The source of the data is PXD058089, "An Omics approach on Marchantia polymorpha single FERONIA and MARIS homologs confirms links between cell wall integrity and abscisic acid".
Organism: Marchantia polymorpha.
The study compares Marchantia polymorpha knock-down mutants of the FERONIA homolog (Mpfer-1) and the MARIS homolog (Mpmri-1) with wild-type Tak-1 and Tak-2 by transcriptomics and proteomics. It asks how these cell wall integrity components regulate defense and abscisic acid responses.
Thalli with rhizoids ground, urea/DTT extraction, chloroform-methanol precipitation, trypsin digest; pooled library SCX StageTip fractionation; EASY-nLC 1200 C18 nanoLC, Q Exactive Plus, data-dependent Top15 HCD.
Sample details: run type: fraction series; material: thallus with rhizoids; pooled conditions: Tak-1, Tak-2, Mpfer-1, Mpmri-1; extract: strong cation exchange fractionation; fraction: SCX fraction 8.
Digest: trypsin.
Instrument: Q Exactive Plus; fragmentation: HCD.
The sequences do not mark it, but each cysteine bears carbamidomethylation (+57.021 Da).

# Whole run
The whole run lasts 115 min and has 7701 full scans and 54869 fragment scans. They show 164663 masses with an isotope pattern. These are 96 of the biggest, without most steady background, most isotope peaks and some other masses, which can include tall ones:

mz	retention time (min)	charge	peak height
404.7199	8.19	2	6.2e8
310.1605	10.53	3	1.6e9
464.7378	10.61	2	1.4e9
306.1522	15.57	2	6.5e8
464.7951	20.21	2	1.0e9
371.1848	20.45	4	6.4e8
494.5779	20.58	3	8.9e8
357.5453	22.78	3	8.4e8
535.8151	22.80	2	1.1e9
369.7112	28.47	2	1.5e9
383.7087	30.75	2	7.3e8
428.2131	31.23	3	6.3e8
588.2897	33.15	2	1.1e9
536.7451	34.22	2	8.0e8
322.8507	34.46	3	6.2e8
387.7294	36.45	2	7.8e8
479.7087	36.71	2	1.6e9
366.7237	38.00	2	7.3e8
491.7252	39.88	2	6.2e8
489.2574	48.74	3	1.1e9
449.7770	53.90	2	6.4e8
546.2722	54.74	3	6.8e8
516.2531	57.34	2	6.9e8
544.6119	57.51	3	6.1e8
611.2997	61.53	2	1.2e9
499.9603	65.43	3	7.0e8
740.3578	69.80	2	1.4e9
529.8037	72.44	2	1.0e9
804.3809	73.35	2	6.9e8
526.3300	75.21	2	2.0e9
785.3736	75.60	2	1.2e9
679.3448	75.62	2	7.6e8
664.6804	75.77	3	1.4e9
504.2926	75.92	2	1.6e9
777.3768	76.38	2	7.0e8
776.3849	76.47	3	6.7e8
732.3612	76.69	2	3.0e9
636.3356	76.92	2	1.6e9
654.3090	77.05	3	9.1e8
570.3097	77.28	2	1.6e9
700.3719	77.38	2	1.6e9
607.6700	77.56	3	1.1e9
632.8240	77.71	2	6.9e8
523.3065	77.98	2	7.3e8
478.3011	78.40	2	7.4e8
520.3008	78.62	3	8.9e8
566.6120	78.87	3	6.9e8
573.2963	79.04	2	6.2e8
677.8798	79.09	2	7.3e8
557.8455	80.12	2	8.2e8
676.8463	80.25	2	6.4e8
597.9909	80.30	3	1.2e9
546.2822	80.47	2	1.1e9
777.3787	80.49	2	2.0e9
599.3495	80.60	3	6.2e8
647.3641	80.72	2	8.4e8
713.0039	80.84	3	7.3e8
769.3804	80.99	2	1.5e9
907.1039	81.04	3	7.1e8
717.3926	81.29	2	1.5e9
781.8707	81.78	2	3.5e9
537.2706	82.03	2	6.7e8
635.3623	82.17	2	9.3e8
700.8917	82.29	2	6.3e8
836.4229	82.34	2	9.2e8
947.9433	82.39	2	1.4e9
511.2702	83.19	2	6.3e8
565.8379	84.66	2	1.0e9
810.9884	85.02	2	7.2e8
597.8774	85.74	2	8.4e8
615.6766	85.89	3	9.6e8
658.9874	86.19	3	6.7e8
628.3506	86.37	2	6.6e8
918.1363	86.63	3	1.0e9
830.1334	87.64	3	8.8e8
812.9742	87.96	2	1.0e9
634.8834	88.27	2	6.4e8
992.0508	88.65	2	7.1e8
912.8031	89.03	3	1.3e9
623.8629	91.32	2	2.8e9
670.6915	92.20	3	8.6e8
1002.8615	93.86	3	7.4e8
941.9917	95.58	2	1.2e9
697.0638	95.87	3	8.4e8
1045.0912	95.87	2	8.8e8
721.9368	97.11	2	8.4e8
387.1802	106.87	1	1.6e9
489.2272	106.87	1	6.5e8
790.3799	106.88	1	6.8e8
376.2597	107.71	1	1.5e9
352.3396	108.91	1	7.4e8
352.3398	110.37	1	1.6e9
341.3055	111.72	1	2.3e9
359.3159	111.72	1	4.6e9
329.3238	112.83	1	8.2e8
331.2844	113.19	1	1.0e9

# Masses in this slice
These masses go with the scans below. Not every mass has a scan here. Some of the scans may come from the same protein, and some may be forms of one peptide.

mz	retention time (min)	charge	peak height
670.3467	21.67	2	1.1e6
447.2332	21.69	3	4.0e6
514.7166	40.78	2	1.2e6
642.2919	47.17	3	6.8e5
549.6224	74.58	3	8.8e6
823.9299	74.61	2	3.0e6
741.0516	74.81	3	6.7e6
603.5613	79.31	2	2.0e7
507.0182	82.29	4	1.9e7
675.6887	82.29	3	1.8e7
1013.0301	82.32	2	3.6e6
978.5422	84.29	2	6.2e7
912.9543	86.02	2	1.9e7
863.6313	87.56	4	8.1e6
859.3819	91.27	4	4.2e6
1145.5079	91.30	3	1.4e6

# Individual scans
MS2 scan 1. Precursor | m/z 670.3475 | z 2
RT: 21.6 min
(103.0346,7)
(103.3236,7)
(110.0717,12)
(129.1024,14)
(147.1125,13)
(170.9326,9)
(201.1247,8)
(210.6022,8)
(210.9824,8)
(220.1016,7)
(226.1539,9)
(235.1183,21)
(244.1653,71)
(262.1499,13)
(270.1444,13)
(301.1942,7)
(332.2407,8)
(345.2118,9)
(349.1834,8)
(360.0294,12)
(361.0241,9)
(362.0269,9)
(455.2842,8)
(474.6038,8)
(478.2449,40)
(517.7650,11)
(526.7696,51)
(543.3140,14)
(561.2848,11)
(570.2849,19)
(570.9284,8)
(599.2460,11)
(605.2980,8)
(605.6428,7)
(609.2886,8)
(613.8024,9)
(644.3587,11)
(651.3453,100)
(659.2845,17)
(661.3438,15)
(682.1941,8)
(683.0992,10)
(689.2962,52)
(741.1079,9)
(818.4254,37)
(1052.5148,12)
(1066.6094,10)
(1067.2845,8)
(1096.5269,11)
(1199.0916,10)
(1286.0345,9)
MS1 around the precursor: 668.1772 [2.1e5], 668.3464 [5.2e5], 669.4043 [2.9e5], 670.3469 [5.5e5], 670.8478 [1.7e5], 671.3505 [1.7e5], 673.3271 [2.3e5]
Identified fragments: 110.0717: immonium H, 129.1024: y1-H2O, 147.1125: y1, 201.1247: b2, 226.1539: y2-H2O, 235.1183: internal PH, 244.1653: y2, 270.1444: b3-H2O, 345.2118: y3, 478.2449: y9(2+), 517.7650: y10-H2O(2+), 526.7696: y10(2+), 543.3140: y5, 561.2848: y11-H2O(2+), 570.2849: y11(2+), 605.2980: y12-NH3(2+), 613.8024: y12(2+), 644.3587: y6, 661.3438: prec-H2O(2+), 818.4254: y8, 1096.5269: b11
Candidate: ISSPHSSTPTTPK
Confidence: 0.99
From: phosphoenolpyruvate carboxylase (Mp_1g16440, A0AAF6AQT8)

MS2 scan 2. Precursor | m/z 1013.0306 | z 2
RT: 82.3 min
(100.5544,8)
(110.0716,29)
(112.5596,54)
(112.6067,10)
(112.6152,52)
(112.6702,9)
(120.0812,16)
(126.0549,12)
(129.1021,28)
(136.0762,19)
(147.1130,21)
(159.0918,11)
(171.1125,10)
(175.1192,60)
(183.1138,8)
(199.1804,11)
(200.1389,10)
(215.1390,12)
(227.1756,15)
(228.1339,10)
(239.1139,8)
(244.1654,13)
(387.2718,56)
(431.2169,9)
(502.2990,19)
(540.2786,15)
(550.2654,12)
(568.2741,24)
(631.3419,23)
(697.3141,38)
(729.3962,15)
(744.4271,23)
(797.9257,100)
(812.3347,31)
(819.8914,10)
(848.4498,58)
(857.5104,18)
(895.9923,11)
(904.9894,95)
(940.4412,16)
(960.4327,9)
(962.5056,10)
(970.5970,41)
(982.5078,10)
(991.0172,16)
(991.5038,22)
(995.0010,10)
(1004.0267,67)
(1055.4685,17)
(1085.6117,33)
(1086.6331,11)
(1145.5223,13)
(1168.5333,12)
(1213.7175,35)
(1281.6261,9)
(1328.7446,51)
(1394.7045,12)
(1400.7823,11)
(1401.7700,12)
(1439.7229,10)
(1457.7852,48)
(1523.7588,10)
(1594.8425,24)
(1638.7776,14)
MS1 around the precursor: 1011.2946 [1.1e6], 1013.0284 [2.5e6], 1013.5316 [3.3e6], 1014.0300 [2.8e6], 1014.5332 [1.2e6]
Identified fragments: 110.0716: immonium H, 175.1192: y1, 199.1804: internal LL-CO, 215.1390: internal LT, 227.1756: internal LL, 239.1139: internal TH, 387.2718: y3, 431.2169: b4, 502.2990: y4, 540.2786: a5, 550.2654: b5-H2O, 568.2741: b5, 631.3419: y5, 697.3141: b6, 729.3962: y12(2+), 744.4271: y6, 797.9257: y13(2+), 812.3347: b7, 819.8914: b14(2+), 848.4498: y14(2+), 857.5104: y7, 895.9923: y15-H2O(2+), 904.9894: y15(2+), 940.4412: b8, 962.5056: y16(2+), 970.5970: y8, 1004.0267: prec-H2O(2+), 1055.4685: b9, 1085.6117: y9, 1168.5333: b10, 1213.7175: y10, 1281.6261: b11, 1328.7446: y11, 1394.7045: b12, 1457.7852: y12, 1523.7588: b13, 1594.8425: y13, 1638.7776: b14
Candidate: TDLTHEDKDLLIEDLVR
Confidence: 0.99
From: phosphoenolpyruvate carboxylase (Mp_1g16440, A0AAF6AQT8)

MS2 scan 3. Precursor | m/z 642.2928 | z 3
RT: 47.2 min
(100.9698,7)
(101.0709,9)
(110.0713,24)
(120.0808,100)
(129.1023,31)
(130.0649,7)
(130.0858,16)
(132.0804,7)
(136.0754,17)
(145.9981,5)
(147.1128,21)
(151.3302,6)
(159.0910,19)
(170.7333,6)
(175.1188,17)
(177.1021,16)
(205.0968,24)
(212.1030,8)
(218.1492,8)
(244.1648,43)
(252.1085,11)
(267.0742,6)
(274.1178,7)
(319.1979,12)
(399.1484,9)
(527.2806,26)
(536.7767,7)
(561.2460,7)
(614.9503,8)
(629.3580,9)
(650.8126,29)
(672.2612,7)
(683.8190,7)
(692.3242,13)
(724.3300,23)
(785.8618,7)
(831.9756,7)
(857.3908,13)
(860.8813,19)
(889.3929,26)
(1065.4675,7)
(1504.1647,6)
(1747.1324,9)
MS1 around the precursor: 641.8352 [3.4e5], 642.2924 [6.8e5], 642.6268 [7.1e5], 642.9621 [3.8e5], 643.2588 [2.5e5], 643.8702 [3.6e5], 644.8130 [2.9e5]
Identified fragments: 120.0808: immonium F, 129.1023: y1-H2O, 130.0858: y1-NH3, 147.1128: y1, 159.0910: immonium W, 177.1021: a2, 205.0968: b2, 212.1030: internal NP, 218.1492: y2, 274.1178: b3-H2O, 319.1979: y3, 527.2806: y10-H2O(2+), 561.2460: b5-CH4SO, 629.3580: y6, 650.8126: y13(2+), 724.3300: y14(2+), 857.3908: y17-CH4SO(2+), 860.8813: y16(2+), 889.3929: y17(2+)
Candidate: FGSWM(+15.99)GGDRDGNPNVTAK
Confidence: 0.90
From: phosphoenolpyruvate carboxylase (Mp_1g16440, A0AAF6AQT8)

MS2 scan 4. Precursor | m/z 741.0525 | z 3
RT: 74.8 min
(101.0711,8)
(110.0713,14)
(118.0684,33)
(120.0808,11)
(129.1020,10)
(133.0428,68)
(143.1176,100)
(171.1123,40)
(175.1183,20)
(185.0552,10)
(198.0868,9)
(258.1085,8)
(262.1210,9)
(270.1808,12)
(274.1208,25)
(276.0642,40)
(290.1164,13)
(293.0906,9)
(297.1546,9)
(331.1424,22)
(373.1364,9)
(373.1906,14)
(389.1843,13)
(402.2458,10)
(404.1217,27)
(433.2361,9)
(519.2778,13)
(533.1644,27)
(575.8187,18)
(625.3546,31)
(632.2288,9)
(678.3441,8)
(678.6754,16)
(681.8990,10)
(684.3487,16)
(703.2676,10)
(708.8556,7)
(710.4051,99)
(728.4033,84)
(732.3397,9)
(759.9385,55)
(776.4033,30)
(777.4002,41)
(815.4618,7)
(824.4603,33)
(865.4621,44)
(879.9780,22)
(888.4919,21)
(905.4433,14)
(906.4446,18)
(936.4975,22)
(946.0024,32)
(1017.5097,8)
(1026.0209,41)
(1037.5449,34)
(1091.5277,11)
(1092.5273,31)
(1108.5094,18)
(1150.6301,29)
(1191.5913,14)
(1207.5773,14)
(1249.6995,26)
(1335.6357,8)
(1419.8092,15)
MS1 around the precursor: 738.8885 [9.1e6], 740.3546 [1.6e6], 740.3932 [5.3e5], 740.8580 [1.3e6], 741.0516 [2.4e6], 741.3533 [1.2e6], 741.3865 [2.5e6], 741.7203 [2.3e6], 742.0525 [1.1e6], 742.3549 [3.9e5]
Identified fragments: 101.0711: immonium Q, 110.0713: immonium H, 133.0428: immonium C(cam), 143.1176: a2, 171.1123: b2, 175.1183: y1, 258.1085: internal QE, 270.1808: internal VGI, 276.0642: internal CD, 331.1424: b3, 373.1364: internal DQE, 402.2458: y3, 404.1217: internal CDQ, 433.2361: y7(2+), 519.2778: y9(2+), 533.1644: internal CDQE, 575.8187: y10(2+), 625.3546: y11(2+), 681.8990: y12(2+), 684.3487: y18(3+), 703.2676: b6, 710.4051: y13(2+), 728.4033: y6, 759.9385: y14(2+), 815.4618: y15-H2O(2+), 824.4603: y15(2+), 865.4621: y7, 879.9780: y16-NH3(2+), 888.4919: y16(2+), 936.4975: y8, 946.0024: y17(2+), 1017.5097: y18-NH3(2+), 1026.0209: y18(2+), 1037.5449: y9, 1150.6301: y10, 1249.6995: y11, 1419.8092: y13
Candidate: AVCDQEVGIVLTAHPTQINR
Confidence: 0.99
From: phosphoenolpyruvate carboxylase (Mp_1g16440, A0AAF6AQT8)

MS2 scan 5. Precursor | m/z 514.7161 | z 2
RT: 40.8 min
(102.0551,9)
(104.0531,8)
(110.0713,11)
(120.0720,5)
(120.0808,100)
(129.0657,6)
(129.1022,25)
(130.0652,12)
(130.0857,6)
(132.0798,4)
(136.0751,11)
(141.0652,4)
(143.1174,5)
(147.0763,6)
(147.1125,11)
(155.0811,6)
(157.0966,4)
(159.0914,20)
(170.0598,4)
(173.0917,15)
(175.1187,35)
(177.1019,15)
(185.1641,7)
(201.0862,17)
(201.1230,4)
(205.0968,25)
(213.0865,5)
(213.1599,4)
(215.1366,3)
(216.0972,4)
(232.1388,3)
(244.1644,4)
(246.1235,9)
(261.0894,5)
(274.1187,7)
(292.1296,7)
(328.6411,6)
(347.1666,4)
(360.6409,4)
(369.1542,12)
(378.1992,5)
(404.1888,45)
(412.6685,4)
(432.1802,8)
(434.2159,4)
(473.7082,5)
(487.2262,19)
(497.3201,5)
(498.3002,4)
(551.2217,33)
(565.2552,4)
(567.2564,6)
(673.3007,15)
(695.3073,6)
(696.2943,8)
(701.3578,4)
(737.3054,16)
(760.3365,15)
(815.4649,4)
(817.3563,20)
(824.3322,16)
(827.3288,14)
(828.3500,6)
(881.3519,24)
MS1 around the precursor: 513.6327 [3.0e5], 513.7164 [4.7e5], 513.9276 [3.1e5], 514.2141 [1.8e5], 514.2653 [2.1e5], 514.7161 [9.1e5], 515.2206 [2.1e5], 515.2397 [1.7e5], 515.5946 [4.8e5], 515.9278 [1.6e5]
Identified fragments: 104.0531: immonium M, 120.0808: immonium F, 159.0914: immonium W, 175.1187: y1, 177.1019: a2, 205.0968: b2, 274.1187: b3-H2O, 292.1296: b3, 347.1666: y3, 360.6409: y6-NH3(2+), 369.1542: y6(2+), 404.1888: y4, 412.6685: y7(2+), 432.1802: y8-H2O(2+), 487.2262: y5-CH4SO, 551.2217: y5, 673.3007: y6-CH4SO, 737.3054: y6, 760.3365: y7-CH4SO, 817.3563: y8-CH4SO, 824.3322: y7, 881.3519: y8
Candidate: FGSWM(+15.99)GGDR
Confidence: 0.99
From: phosphoenolpyruvate carboxylase (Mp_1g16440, A0AAF6AQT8)

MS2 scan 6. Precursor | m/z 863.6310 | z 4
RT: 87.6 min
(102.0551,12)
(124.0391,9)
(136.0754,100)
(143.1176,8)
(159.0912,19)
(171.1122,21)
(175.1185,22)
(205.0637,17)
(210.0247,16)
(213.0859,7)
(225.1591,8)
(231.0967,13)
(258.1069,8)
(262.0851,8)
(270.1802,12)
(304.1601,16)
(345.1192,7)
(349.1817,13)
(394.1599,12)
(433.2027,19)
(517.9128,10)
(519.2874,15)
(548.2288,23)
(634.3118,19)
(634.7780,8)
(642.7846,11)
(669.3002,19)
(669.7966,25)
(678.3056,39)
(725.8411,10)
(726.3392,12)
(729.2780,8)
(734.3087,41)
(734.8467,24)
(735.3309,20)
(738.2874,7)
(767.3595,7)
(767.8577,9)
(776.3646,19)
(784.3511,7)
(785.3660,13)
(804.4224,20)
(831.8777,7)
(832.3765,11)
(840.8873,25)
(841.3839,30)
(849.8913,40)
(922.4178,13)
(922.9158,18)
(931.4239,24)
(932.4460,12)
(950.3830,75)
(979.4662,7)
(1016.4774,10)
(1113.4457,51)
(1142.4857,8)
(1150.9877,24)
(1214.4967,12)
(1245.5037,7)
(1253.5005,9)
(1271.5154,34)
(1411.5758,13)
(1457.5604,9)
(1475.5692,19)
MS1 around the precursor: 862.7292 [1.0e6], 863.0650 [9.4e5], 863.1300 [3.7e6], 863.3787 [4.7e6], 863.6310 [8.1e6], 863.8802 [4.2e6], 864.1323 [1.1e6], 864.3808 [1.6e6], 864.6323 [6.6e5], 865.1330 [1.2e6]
Identified fragments: 102.0551: immonium E, 136.0754: immonium Y, 143.1176: internal LG-CO, 159.0912: immonium W, 171.1122: internal LG, 175.1185: y1, 205.0637: internal GM(+15.99), 213.0859: internal TE-H2O, 231.0967: internal TE, 258.1069: b2, 262.0851: internal GM(+15.99)G, 304.1601: y2, 394.1599: internal TEY, 433.2027: y3, 548.2288: y4, 642.7846: b11(2+), 669.3002: b12-H2O(2+), 669.7966: b12-NH3(2+), 678.3056: b12(2+), 725.8411: b13-H2O(2+), 726.3392: b13-NH3(2+), 729.2780: y12-H2O(2+), 734.3087: y5, 734.8467: b13(2+), 738.2874: y12(2+), 776.3646: b14-H2O(2+), 785.3660: b14(2+), 840.8873: b15-H2O(2+), 841.3839: b15-NH3(2+), 849.8913: b15(2+), 922.4178: b16-H2O(2+), 922.9158: b16-NH3(2+), 931.4239: b16(2+), 950.3830: y7, 1016.4774: b18(2+), 1113.4457: y8, 1214.4967: y9, 1253.5005: y10-H2O, 1271.5154: y10, 1411.5758: y12-CH4SO, 1457.5604: y12-H2O, 1475.5692: y12
Candidate: QESDKHTETLDAITEYLGM(+15.99)GTYSEWDEER with an M+2 precursor
Confidence: 0.99
From: phosphoenolpyruvate carboxylase (Mp_1g16440, A0AAF6AQT8)

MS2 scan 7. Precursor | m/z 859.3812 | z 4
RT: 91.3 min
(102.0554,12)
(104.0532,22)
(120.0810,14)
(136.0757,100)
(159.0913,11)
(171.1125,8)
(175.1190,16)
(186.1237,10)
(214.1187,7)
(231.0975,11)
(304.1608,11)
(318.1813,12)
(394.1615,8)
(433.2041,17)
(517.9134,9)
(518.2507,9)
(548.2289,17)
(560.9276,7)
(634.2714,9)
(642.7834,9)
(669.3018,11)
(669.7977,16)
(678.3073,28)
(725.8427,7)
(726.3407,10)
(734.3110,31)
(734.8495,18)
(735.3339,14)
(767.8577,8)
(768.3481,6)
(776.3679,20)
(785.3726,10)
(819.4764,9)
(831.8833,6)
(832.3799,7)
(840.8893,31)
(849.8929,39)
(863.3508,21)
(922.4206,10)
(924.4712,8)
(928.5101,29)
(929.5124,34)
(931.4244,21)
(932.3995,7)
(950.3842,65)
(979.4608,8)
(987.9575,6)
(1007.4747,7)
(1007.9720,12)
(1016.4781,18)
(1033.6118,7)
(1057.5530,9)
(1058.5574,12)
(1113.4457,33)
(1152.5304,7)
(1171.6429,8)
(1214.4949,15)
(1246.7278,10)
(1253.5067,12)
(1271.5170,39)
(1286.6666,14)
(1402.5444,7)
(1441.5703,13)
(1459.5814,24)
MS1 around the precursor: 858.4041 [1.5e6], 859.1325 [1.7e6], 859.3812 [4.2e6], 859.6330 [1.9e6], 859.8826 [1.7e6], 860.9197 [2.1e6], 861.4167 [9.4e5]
Identified fragments: 102.0554: immonium E, 104.0532: immonium M, 136.0757: immonium Y, 159.0913: immonium W, 171.1125: internal LG, 175.1190: y1, 231.0975: internal TE, 304.1608: y2, 394.1615: internal TEY, 433.2041: y3, 548.2289: y4, 634.2714: b11-NH3(2+), 642.7834: b11(2+), 669.3018: b12-H2O(2+), 669.7977: b12-NH3(2+), 678.3073: b12(2+), 725.8427: b13-H2O(2+), 726.3407: b13-NH3(2+), 734.3110: y5, 734.8495: b13(2+), 776.3679: b14-H2O(2+), 785.3726: b14(2+), 840.8893: b15-H2O(2+), 849.8929: b15(2+), 863.3508: y6, 922.4206: b16-H2O(2+), 931.4244: b16(2+), 950.3842: y7, 979.4608: b17-NH3(2+), 1007.4747: b18-H2O(2+), 1007.9720: b18-NH3(2+), 1016.4781: b18(2+), 1113.4457: y8, 1214.4949: y9, 1253.5067: y10-H2O, 1271.5170: y10, 1402.5444: y11, 1441.5703: y12-H2O, 1459.5814: y12
Candidate: QESDKHTETLDAITEYLGMGTYSEWDEER with an M+1 precursor
Confidence: 0.99
From: phosphoenolpyruvate carboxylase (Mp_1g16440, A0AAF6AQT8)

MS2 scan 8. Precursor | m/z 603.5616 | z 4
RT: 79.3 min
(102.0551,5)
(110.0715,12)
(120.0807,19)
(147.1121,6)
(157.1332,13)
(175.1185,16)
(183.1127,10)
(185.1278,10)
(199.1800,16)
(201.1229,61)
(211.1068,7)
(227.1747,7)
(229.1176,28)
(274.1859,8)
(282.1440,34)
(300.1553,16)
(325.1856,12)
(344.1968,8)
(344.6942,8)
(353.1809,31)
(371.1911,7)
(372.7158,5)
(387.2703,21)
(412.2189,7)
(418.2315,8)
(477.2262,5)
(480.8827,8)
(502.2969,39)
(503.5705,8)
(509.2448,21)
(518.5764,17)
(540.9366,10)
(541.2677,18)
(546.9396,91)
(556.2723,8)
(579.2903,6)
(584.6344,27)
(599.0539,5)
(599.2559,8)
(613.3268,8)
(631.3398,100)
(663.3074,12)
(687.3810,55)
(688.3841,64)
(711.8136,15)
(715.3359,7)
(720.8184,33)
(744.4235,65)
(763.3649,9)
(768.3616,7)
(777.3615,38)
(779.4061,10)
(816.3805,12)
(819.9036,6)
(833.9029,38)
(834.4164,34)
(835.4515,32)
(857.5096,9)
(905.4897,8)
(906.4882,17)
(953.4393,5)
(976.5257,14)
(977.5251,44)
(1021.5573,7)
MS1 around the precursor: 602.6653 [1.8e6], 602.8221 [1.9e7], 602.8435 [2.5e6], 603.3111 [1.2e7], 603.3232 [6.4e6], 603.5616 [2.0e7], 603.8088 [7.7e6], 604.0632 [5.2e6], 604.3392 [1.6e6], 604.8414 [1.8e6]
Identified fragments: 102.0551: immonium E, 110.0715: immonium H, 175.1185: y1, 274.1859: y2, 372.7158: y6(2+), 387.2703: y3, 477.2262: b8(2+), 480.8827: b12(3+), 502.2969: y4, 518.5764: b13(3+), 556.2723: b14(3+), 599.0539: prec-NH3(4+), 599.2559: b10(2+), 613.3268: y5-H2O, 631.3398: y5, 663.3074: b11(2+), 711.8136: b12-H2O(2+), 715.3359: b6, 720.8184: b12(2+), 744.4235: y6, 768.3616: b13-H2O(2+), 777.3615: b13(2+), 816.3805: b7, 833.9029: b14(2+), 857.5096: y7, 953.4393: b8
Candidate: NDRTDLTHEDKDLLIEDLVR with an M+1 precursor
Confidence: 0.99
From: phosphoenolpyruvate carboxylase (Mp_1g16440, A0AAF6AQT8)

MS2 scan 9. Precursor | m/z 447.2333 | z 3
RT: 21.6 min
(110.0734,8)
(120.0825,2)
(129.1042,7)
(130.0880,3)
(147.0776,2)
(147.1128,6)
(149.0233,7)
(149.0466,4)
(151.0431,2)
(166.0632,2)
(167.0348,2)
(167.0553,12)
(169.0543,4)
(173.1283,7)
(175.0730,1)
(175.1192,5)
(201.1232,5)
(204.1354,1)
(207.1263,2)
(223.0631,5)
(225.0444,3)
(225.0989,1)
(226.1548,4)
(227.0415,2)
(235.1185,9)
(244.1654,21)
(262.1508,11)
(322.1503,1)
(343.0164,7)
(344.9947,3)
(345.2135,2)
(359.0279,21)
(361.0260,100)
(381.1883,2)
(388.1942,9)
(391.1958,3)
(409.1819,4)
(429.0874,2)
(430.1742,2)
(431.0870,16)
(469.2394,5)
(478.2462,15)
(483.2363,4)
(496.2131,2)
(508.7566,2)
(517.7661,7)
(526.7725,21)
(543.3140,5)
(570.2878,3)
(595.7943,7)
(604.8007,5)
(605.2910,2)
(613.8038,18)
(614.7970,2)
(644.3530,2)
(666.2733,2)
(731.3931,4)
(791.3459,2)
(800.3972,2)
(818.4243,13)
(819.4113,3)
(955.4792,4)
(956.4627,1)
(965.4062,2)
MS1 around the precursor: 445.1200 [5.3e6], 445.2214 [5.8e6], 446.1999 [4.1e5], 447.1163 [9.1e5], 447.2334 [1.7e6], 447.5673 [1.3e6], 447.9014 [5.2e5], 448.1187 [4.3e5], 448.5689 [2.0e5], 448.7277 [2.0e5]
The same neutral mass as scan 1, at another charge and at about the same time. Recurring here: that scan's y2, y3, y5, y8, y9(2+), y10(2+), y11(2+) and y12(2+).
Identified fragments: 110.0734: immonium H, 130.0880: y1-NH3, 147.1128: y1, 173.1283: a2, 201.1232: b2, 226.1548: y2-H2O, 244.1654: y2, 322.1503: internal SPH, 345.2135: y3, 409.1819: internal SSPH, 469.2394: y9-H2O(2+), 478.2462: y9(2+), 517.7661: y10-H2O(2+), 526.7725: y10(2+), 543.3140: y5, 570.2878: y11(2+), 604.8007: y12-H2O(2+), 605.2910: y12-NH3(2+), 613.8038: y12(2+), 731.3931: y7, 818.4243: y8, 955.4792: y9
Candidate: ISSPHSSTPTTPK
Confidence: 0.99
From: phosphoenolpyruvate carboxylase (Mp_1g16440, A0AAF6AQT8)

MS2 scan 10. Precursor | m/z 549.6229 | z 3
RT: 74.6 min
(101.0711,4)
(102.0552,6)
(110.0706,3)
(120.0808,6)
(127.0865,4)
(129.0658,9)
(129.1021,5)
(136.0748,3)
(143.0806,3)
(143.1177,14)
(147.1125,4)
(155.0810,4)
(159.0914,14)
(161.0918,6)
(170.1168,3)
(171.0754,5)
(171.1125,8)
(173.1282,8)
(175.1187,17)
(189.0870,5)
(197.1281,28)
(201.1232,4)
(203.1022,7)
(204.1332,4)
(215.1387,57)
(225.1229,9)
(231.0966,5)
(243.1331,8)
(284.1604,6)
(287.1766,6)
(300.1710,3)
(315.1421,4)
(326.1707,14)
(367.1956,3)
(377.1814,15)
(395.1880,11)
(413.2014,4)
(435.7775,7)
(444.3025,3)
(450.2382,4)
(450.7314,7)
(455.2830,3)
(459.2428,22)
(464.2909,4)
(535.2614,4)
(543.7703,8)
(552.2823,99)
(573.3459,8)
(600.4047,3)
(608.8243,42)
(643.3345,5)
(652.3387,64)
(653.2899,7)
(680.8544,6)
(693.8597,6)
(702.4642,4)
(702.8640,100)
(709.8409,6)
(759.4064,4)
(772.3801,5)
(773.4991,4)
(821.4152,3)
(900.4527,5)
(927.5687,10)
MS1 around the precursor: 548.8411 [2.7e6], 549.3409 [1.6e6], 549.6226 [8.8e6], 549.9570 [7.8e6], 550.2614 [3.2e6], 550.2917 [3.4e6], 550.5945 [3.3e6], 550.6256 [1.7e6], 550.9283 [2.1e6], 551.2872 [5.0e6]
Identified fragments: 101.0711: immonium Q, 102.0552: a1, 159.0914: immonium W, 161.0918: internal TS-CO, 171.0754: internal TS-H2O, 173.1282: internal SL-CO, 175.1187: y1, 189.0870: internal TS, 201.1232: internal SL, 215.1387: a2, 225.1229: b2-H2O, 243.1331: b2, 287.1766: y4(2+), 300.1710: internal LW, 315.1421: internal WQ, 326.1707: b3-H2O, 413.2014: b4-H2O, 444.3025: y3, 450.2382: y7-H2O(2+), 450.7314: y7-NH3(2+), 459.2428: y7(2+), 543.7703: y8-NH3(2+), 552.2823: y8(2+), 573.3459: y4, 608.8243: y9(2+), 643.3345: y10-H2O(2+), 652.3387: y10(2+), 693.8597: y11-H2O(2+), 702.8640: y11(2+), 759.4064: y12(2+), 900.4527: y7-NH3
Candidate: EITSLWQTDELRR
Confidence: 0.99
From: phosphoenolpyruvate carboxylase (Mp_1g16440, A0AAF6AQT8)

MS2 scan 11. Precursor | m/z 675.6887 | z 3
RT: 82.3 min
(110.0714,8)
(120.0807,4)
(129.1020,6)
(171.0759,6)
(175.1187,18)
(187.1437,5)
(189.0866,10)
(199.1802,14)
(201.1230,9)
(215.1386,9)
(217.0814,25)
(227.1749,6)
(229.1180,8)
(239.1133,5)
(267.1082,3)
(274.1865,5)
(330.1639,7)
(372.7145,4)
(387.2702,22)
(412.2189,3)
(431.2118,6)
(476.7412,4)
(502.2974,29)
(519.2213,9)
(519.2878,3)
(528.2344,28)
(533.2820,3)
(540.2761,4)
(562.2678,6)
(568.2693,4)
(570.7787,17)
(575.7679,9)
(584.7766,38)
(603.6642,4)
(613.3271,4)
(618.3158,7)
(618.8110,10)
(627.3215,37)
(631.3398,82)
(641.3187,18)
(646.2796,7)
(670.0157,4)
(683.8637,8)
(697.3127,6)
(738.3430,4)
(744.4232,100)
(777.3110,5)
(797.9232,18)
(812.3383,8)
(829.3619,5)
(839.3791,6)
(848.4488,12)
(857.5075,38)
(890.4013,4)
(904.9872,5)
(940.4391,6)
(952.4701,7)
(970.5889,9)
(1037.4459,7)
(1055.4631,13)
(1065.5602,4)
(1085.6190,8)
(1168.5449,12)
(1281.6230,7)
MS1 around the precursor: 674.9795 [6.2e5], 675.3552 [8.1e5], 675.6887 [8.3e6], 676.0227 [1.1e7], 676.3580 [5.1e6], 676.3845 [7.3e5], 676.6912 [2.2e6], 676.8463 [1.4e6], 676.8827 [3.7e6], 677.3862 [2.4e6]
The same neutral mass as scan 2, in a different charge state and at about the same time. Shared peaks include scan 2's y5, y6, y7, y8, y9, y13(2+), y14(2+) and y15(2+).
Identified fragments: 110.0714: immonium H, 175.1187: y1, 187.1437: internal LT-CO, 189.0866: a2, 199.1802: internal LL-CO, 201.1230: internal DL-CO, 215.1386: internal LT, 217.0814: b2, 227.1749: internal LL, 229.1180: internal DL, 239.1133: internal TH, 267.1082: internal HE, 274.1865: y2, 330.1639: b3, 372.7145: y6(2+), 387.2702: y3, 431.2118: b4, 502.2974: y4, 528.2344: b9(2+), 540.2761: a5, 568.2693: b5, 575.7679: b10-H2O(2+), 584.7766: b10(2+), 603.6642: y15(3+), 613.3271: y5-H2O, 631.3398: y5, 641.3187: b11(2+), 670.0157: prec-NH3(3+), 697.3127: b6, 744.4232: y6, 797.9232: y13(2+), 812.3383: b7, 848.4488: y14(2+), 857.5075: y7, 904.9872: y15(2+), 940.4391: b8, 970.5889: y8, 1037.4459: b9-H2O, 1055.4631: b9, 1085.6190: y9, 1168.5449: b10, 1281.6230: b11
Candidate: TDLTHEDKDLLIEDLVR
Confidence: 0.99
From: phosphoenolpyruvate carboxylase (Mp_1g16440, A0AAF6AQT8)

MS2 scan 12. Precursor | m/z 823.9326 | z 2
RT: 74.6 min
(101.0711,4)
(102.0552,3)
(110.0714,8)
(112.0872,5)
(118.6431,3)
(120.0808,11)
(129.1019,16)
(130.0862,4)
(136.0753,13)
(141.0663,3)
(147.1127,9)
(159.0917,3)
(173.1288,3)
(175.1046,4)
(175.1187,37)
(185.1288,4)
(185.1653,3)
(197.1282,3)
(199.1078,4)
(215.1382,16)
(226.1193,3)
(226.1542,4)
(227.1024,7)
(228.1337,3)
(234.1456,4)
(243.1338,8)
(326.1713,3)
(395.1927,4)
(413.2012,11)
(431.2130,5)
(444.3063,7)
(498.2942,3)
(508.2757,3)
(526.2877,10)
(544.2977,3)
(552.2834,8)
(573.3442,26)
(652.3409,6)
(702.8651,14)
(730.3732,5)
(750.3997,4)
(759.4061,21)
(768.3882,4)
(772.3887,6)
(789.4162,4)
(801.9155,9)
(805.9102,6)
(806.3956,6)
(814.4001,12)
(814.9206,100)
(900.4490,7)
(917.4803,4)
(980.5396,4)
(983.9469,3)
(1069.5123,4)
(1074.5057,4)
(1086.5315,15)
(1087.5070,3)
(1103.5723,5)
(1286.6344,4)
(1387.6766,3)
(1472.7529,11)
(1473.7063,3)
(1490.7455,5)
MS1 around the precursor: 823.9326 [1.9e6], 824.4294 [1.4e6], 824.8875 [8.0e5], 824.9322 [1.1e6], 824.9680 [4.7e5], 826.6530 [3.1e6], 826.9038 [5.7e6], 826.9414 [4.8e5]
The same neutral mass as scan 10, at another charge and at about the same time. Shared peaks include that scan's b2, y1, y3, y4, y8(2+), y10(2+), y11(2+) and y12(2+).
Identified fragments: 101.0711: immonium Q, 102.0552: a1, 112.0872: immonium R-NH3, 159.0917: immonium W, 175.1187: y1, 215.1382: a2, 243.1338: b2, 326.1713: b3-H2O, 413.2012: b4-H2O, 431.2130: b4, 444.3063: y3, 526.2877: b5-H2O, 544.2977: b5, 552.2834: y8(2+), 573.3442: y4, 652.3409: y10(2+), 702.8651: y11(2+), 730.3732: b6, 750.3997: y12-H2O(2+), 759.4061: y12(2+), 772.3887: y6-NH3, 789.4162: y6, 814.9206: prec-H2O(2+), 900.4490: y7-NH3, 917.4803: y7, 1074.5057: b9, 1086.5315: y8-NH3
Candidate: EITSLWQTDELRR
Confidence: 0.99
From: phosphoenolpyruvate carboxylase (Mp_1g16440, A0AAF6AQT8)

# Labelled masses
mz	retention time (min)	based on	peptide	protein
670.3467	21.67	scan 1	ISSPHSSTPTTPK	phosphoenolpyruvate carboxylase (A0AAF6AQT8)
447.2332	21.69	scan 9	ISSPHSSTPTTPK	phosphoenolpyruvate carboxylase (A0AAF6AQT8)
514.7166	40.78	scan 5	FGSWM(+15.99)GGDR	phosphoenolpyruvate carboxylase (A0AAF6AQT8)
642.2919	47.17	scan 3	FGSWM(+15.99)GGDRDGNPNVTAK	phosphoenolpyruvate carboxylase (A0AAF6AQT8)
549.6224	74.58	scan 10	EITSLWQTDELRR	phosphoenolpyruvate carboxylase (A0AAF6AQT8)
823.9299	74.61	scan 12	EITSLWQTDELRR	phosphoenolpyruvate carboxylase (A0AAF6AQT8)
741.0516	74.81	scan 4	AVCDQEVGIVLTAHPTQINR	phosphoenolpyruvate carboxylase (A0AAF6AQT8)
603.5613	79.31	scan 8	NDRTDLTHEDKDLLIEDLVR with an M+1 precursor	phosphoenolpyruvate carboxylase (A0AAF6AQT8)
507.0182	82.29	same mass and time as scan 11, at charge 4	TDLTHEDKDLLIEDLVR	phosphoenolpyruvate carboxylase (A0AAF6AQT8)
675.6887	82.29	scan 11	TDLTHEDKDLLIEDLVR	phosphoenolpyruvate carboxylase (A0AAF6AQT8)
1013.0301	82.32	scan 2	TDLTHEDKDLLIEDLVR	phosphoenolpyruvate carboxylase (A0AAF6AQT8)
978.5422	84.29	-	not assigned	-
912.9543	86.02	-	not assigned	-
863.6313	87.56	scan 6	QESDKHTETLDAITEYLGM(+15.99)GTYSEWDEER with an M+2 precursor	phosphoenolpyruvate carboxylase (A0AAF6AQT8)
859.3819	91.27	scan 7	QESDKHTETLDAITEYLGMGTYSEWDEER with an M+1 precursor	phosphoenolpyruvate carboxylase (A0AAF6AQT8)
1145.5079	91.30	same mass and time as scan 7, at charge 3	QESDKHTETLDAITEYLGMGTYSEWDEER with an M+1 precursor	phosphoenolpyruvate carboxylase (A0AAF6AQT8)

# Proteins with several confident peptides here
- Scans 1, 2, 3, 4, 5, 6, 7, 8, 9, 10, 11 and 12: 8 peptides of phosphoenolpyruvate carboxylase (Mp_1g16440, A0AAF6AQT8). These scans cover residues 141-160, 177-209, 261-278, 425-437 and 563-591 of its 1060 residues.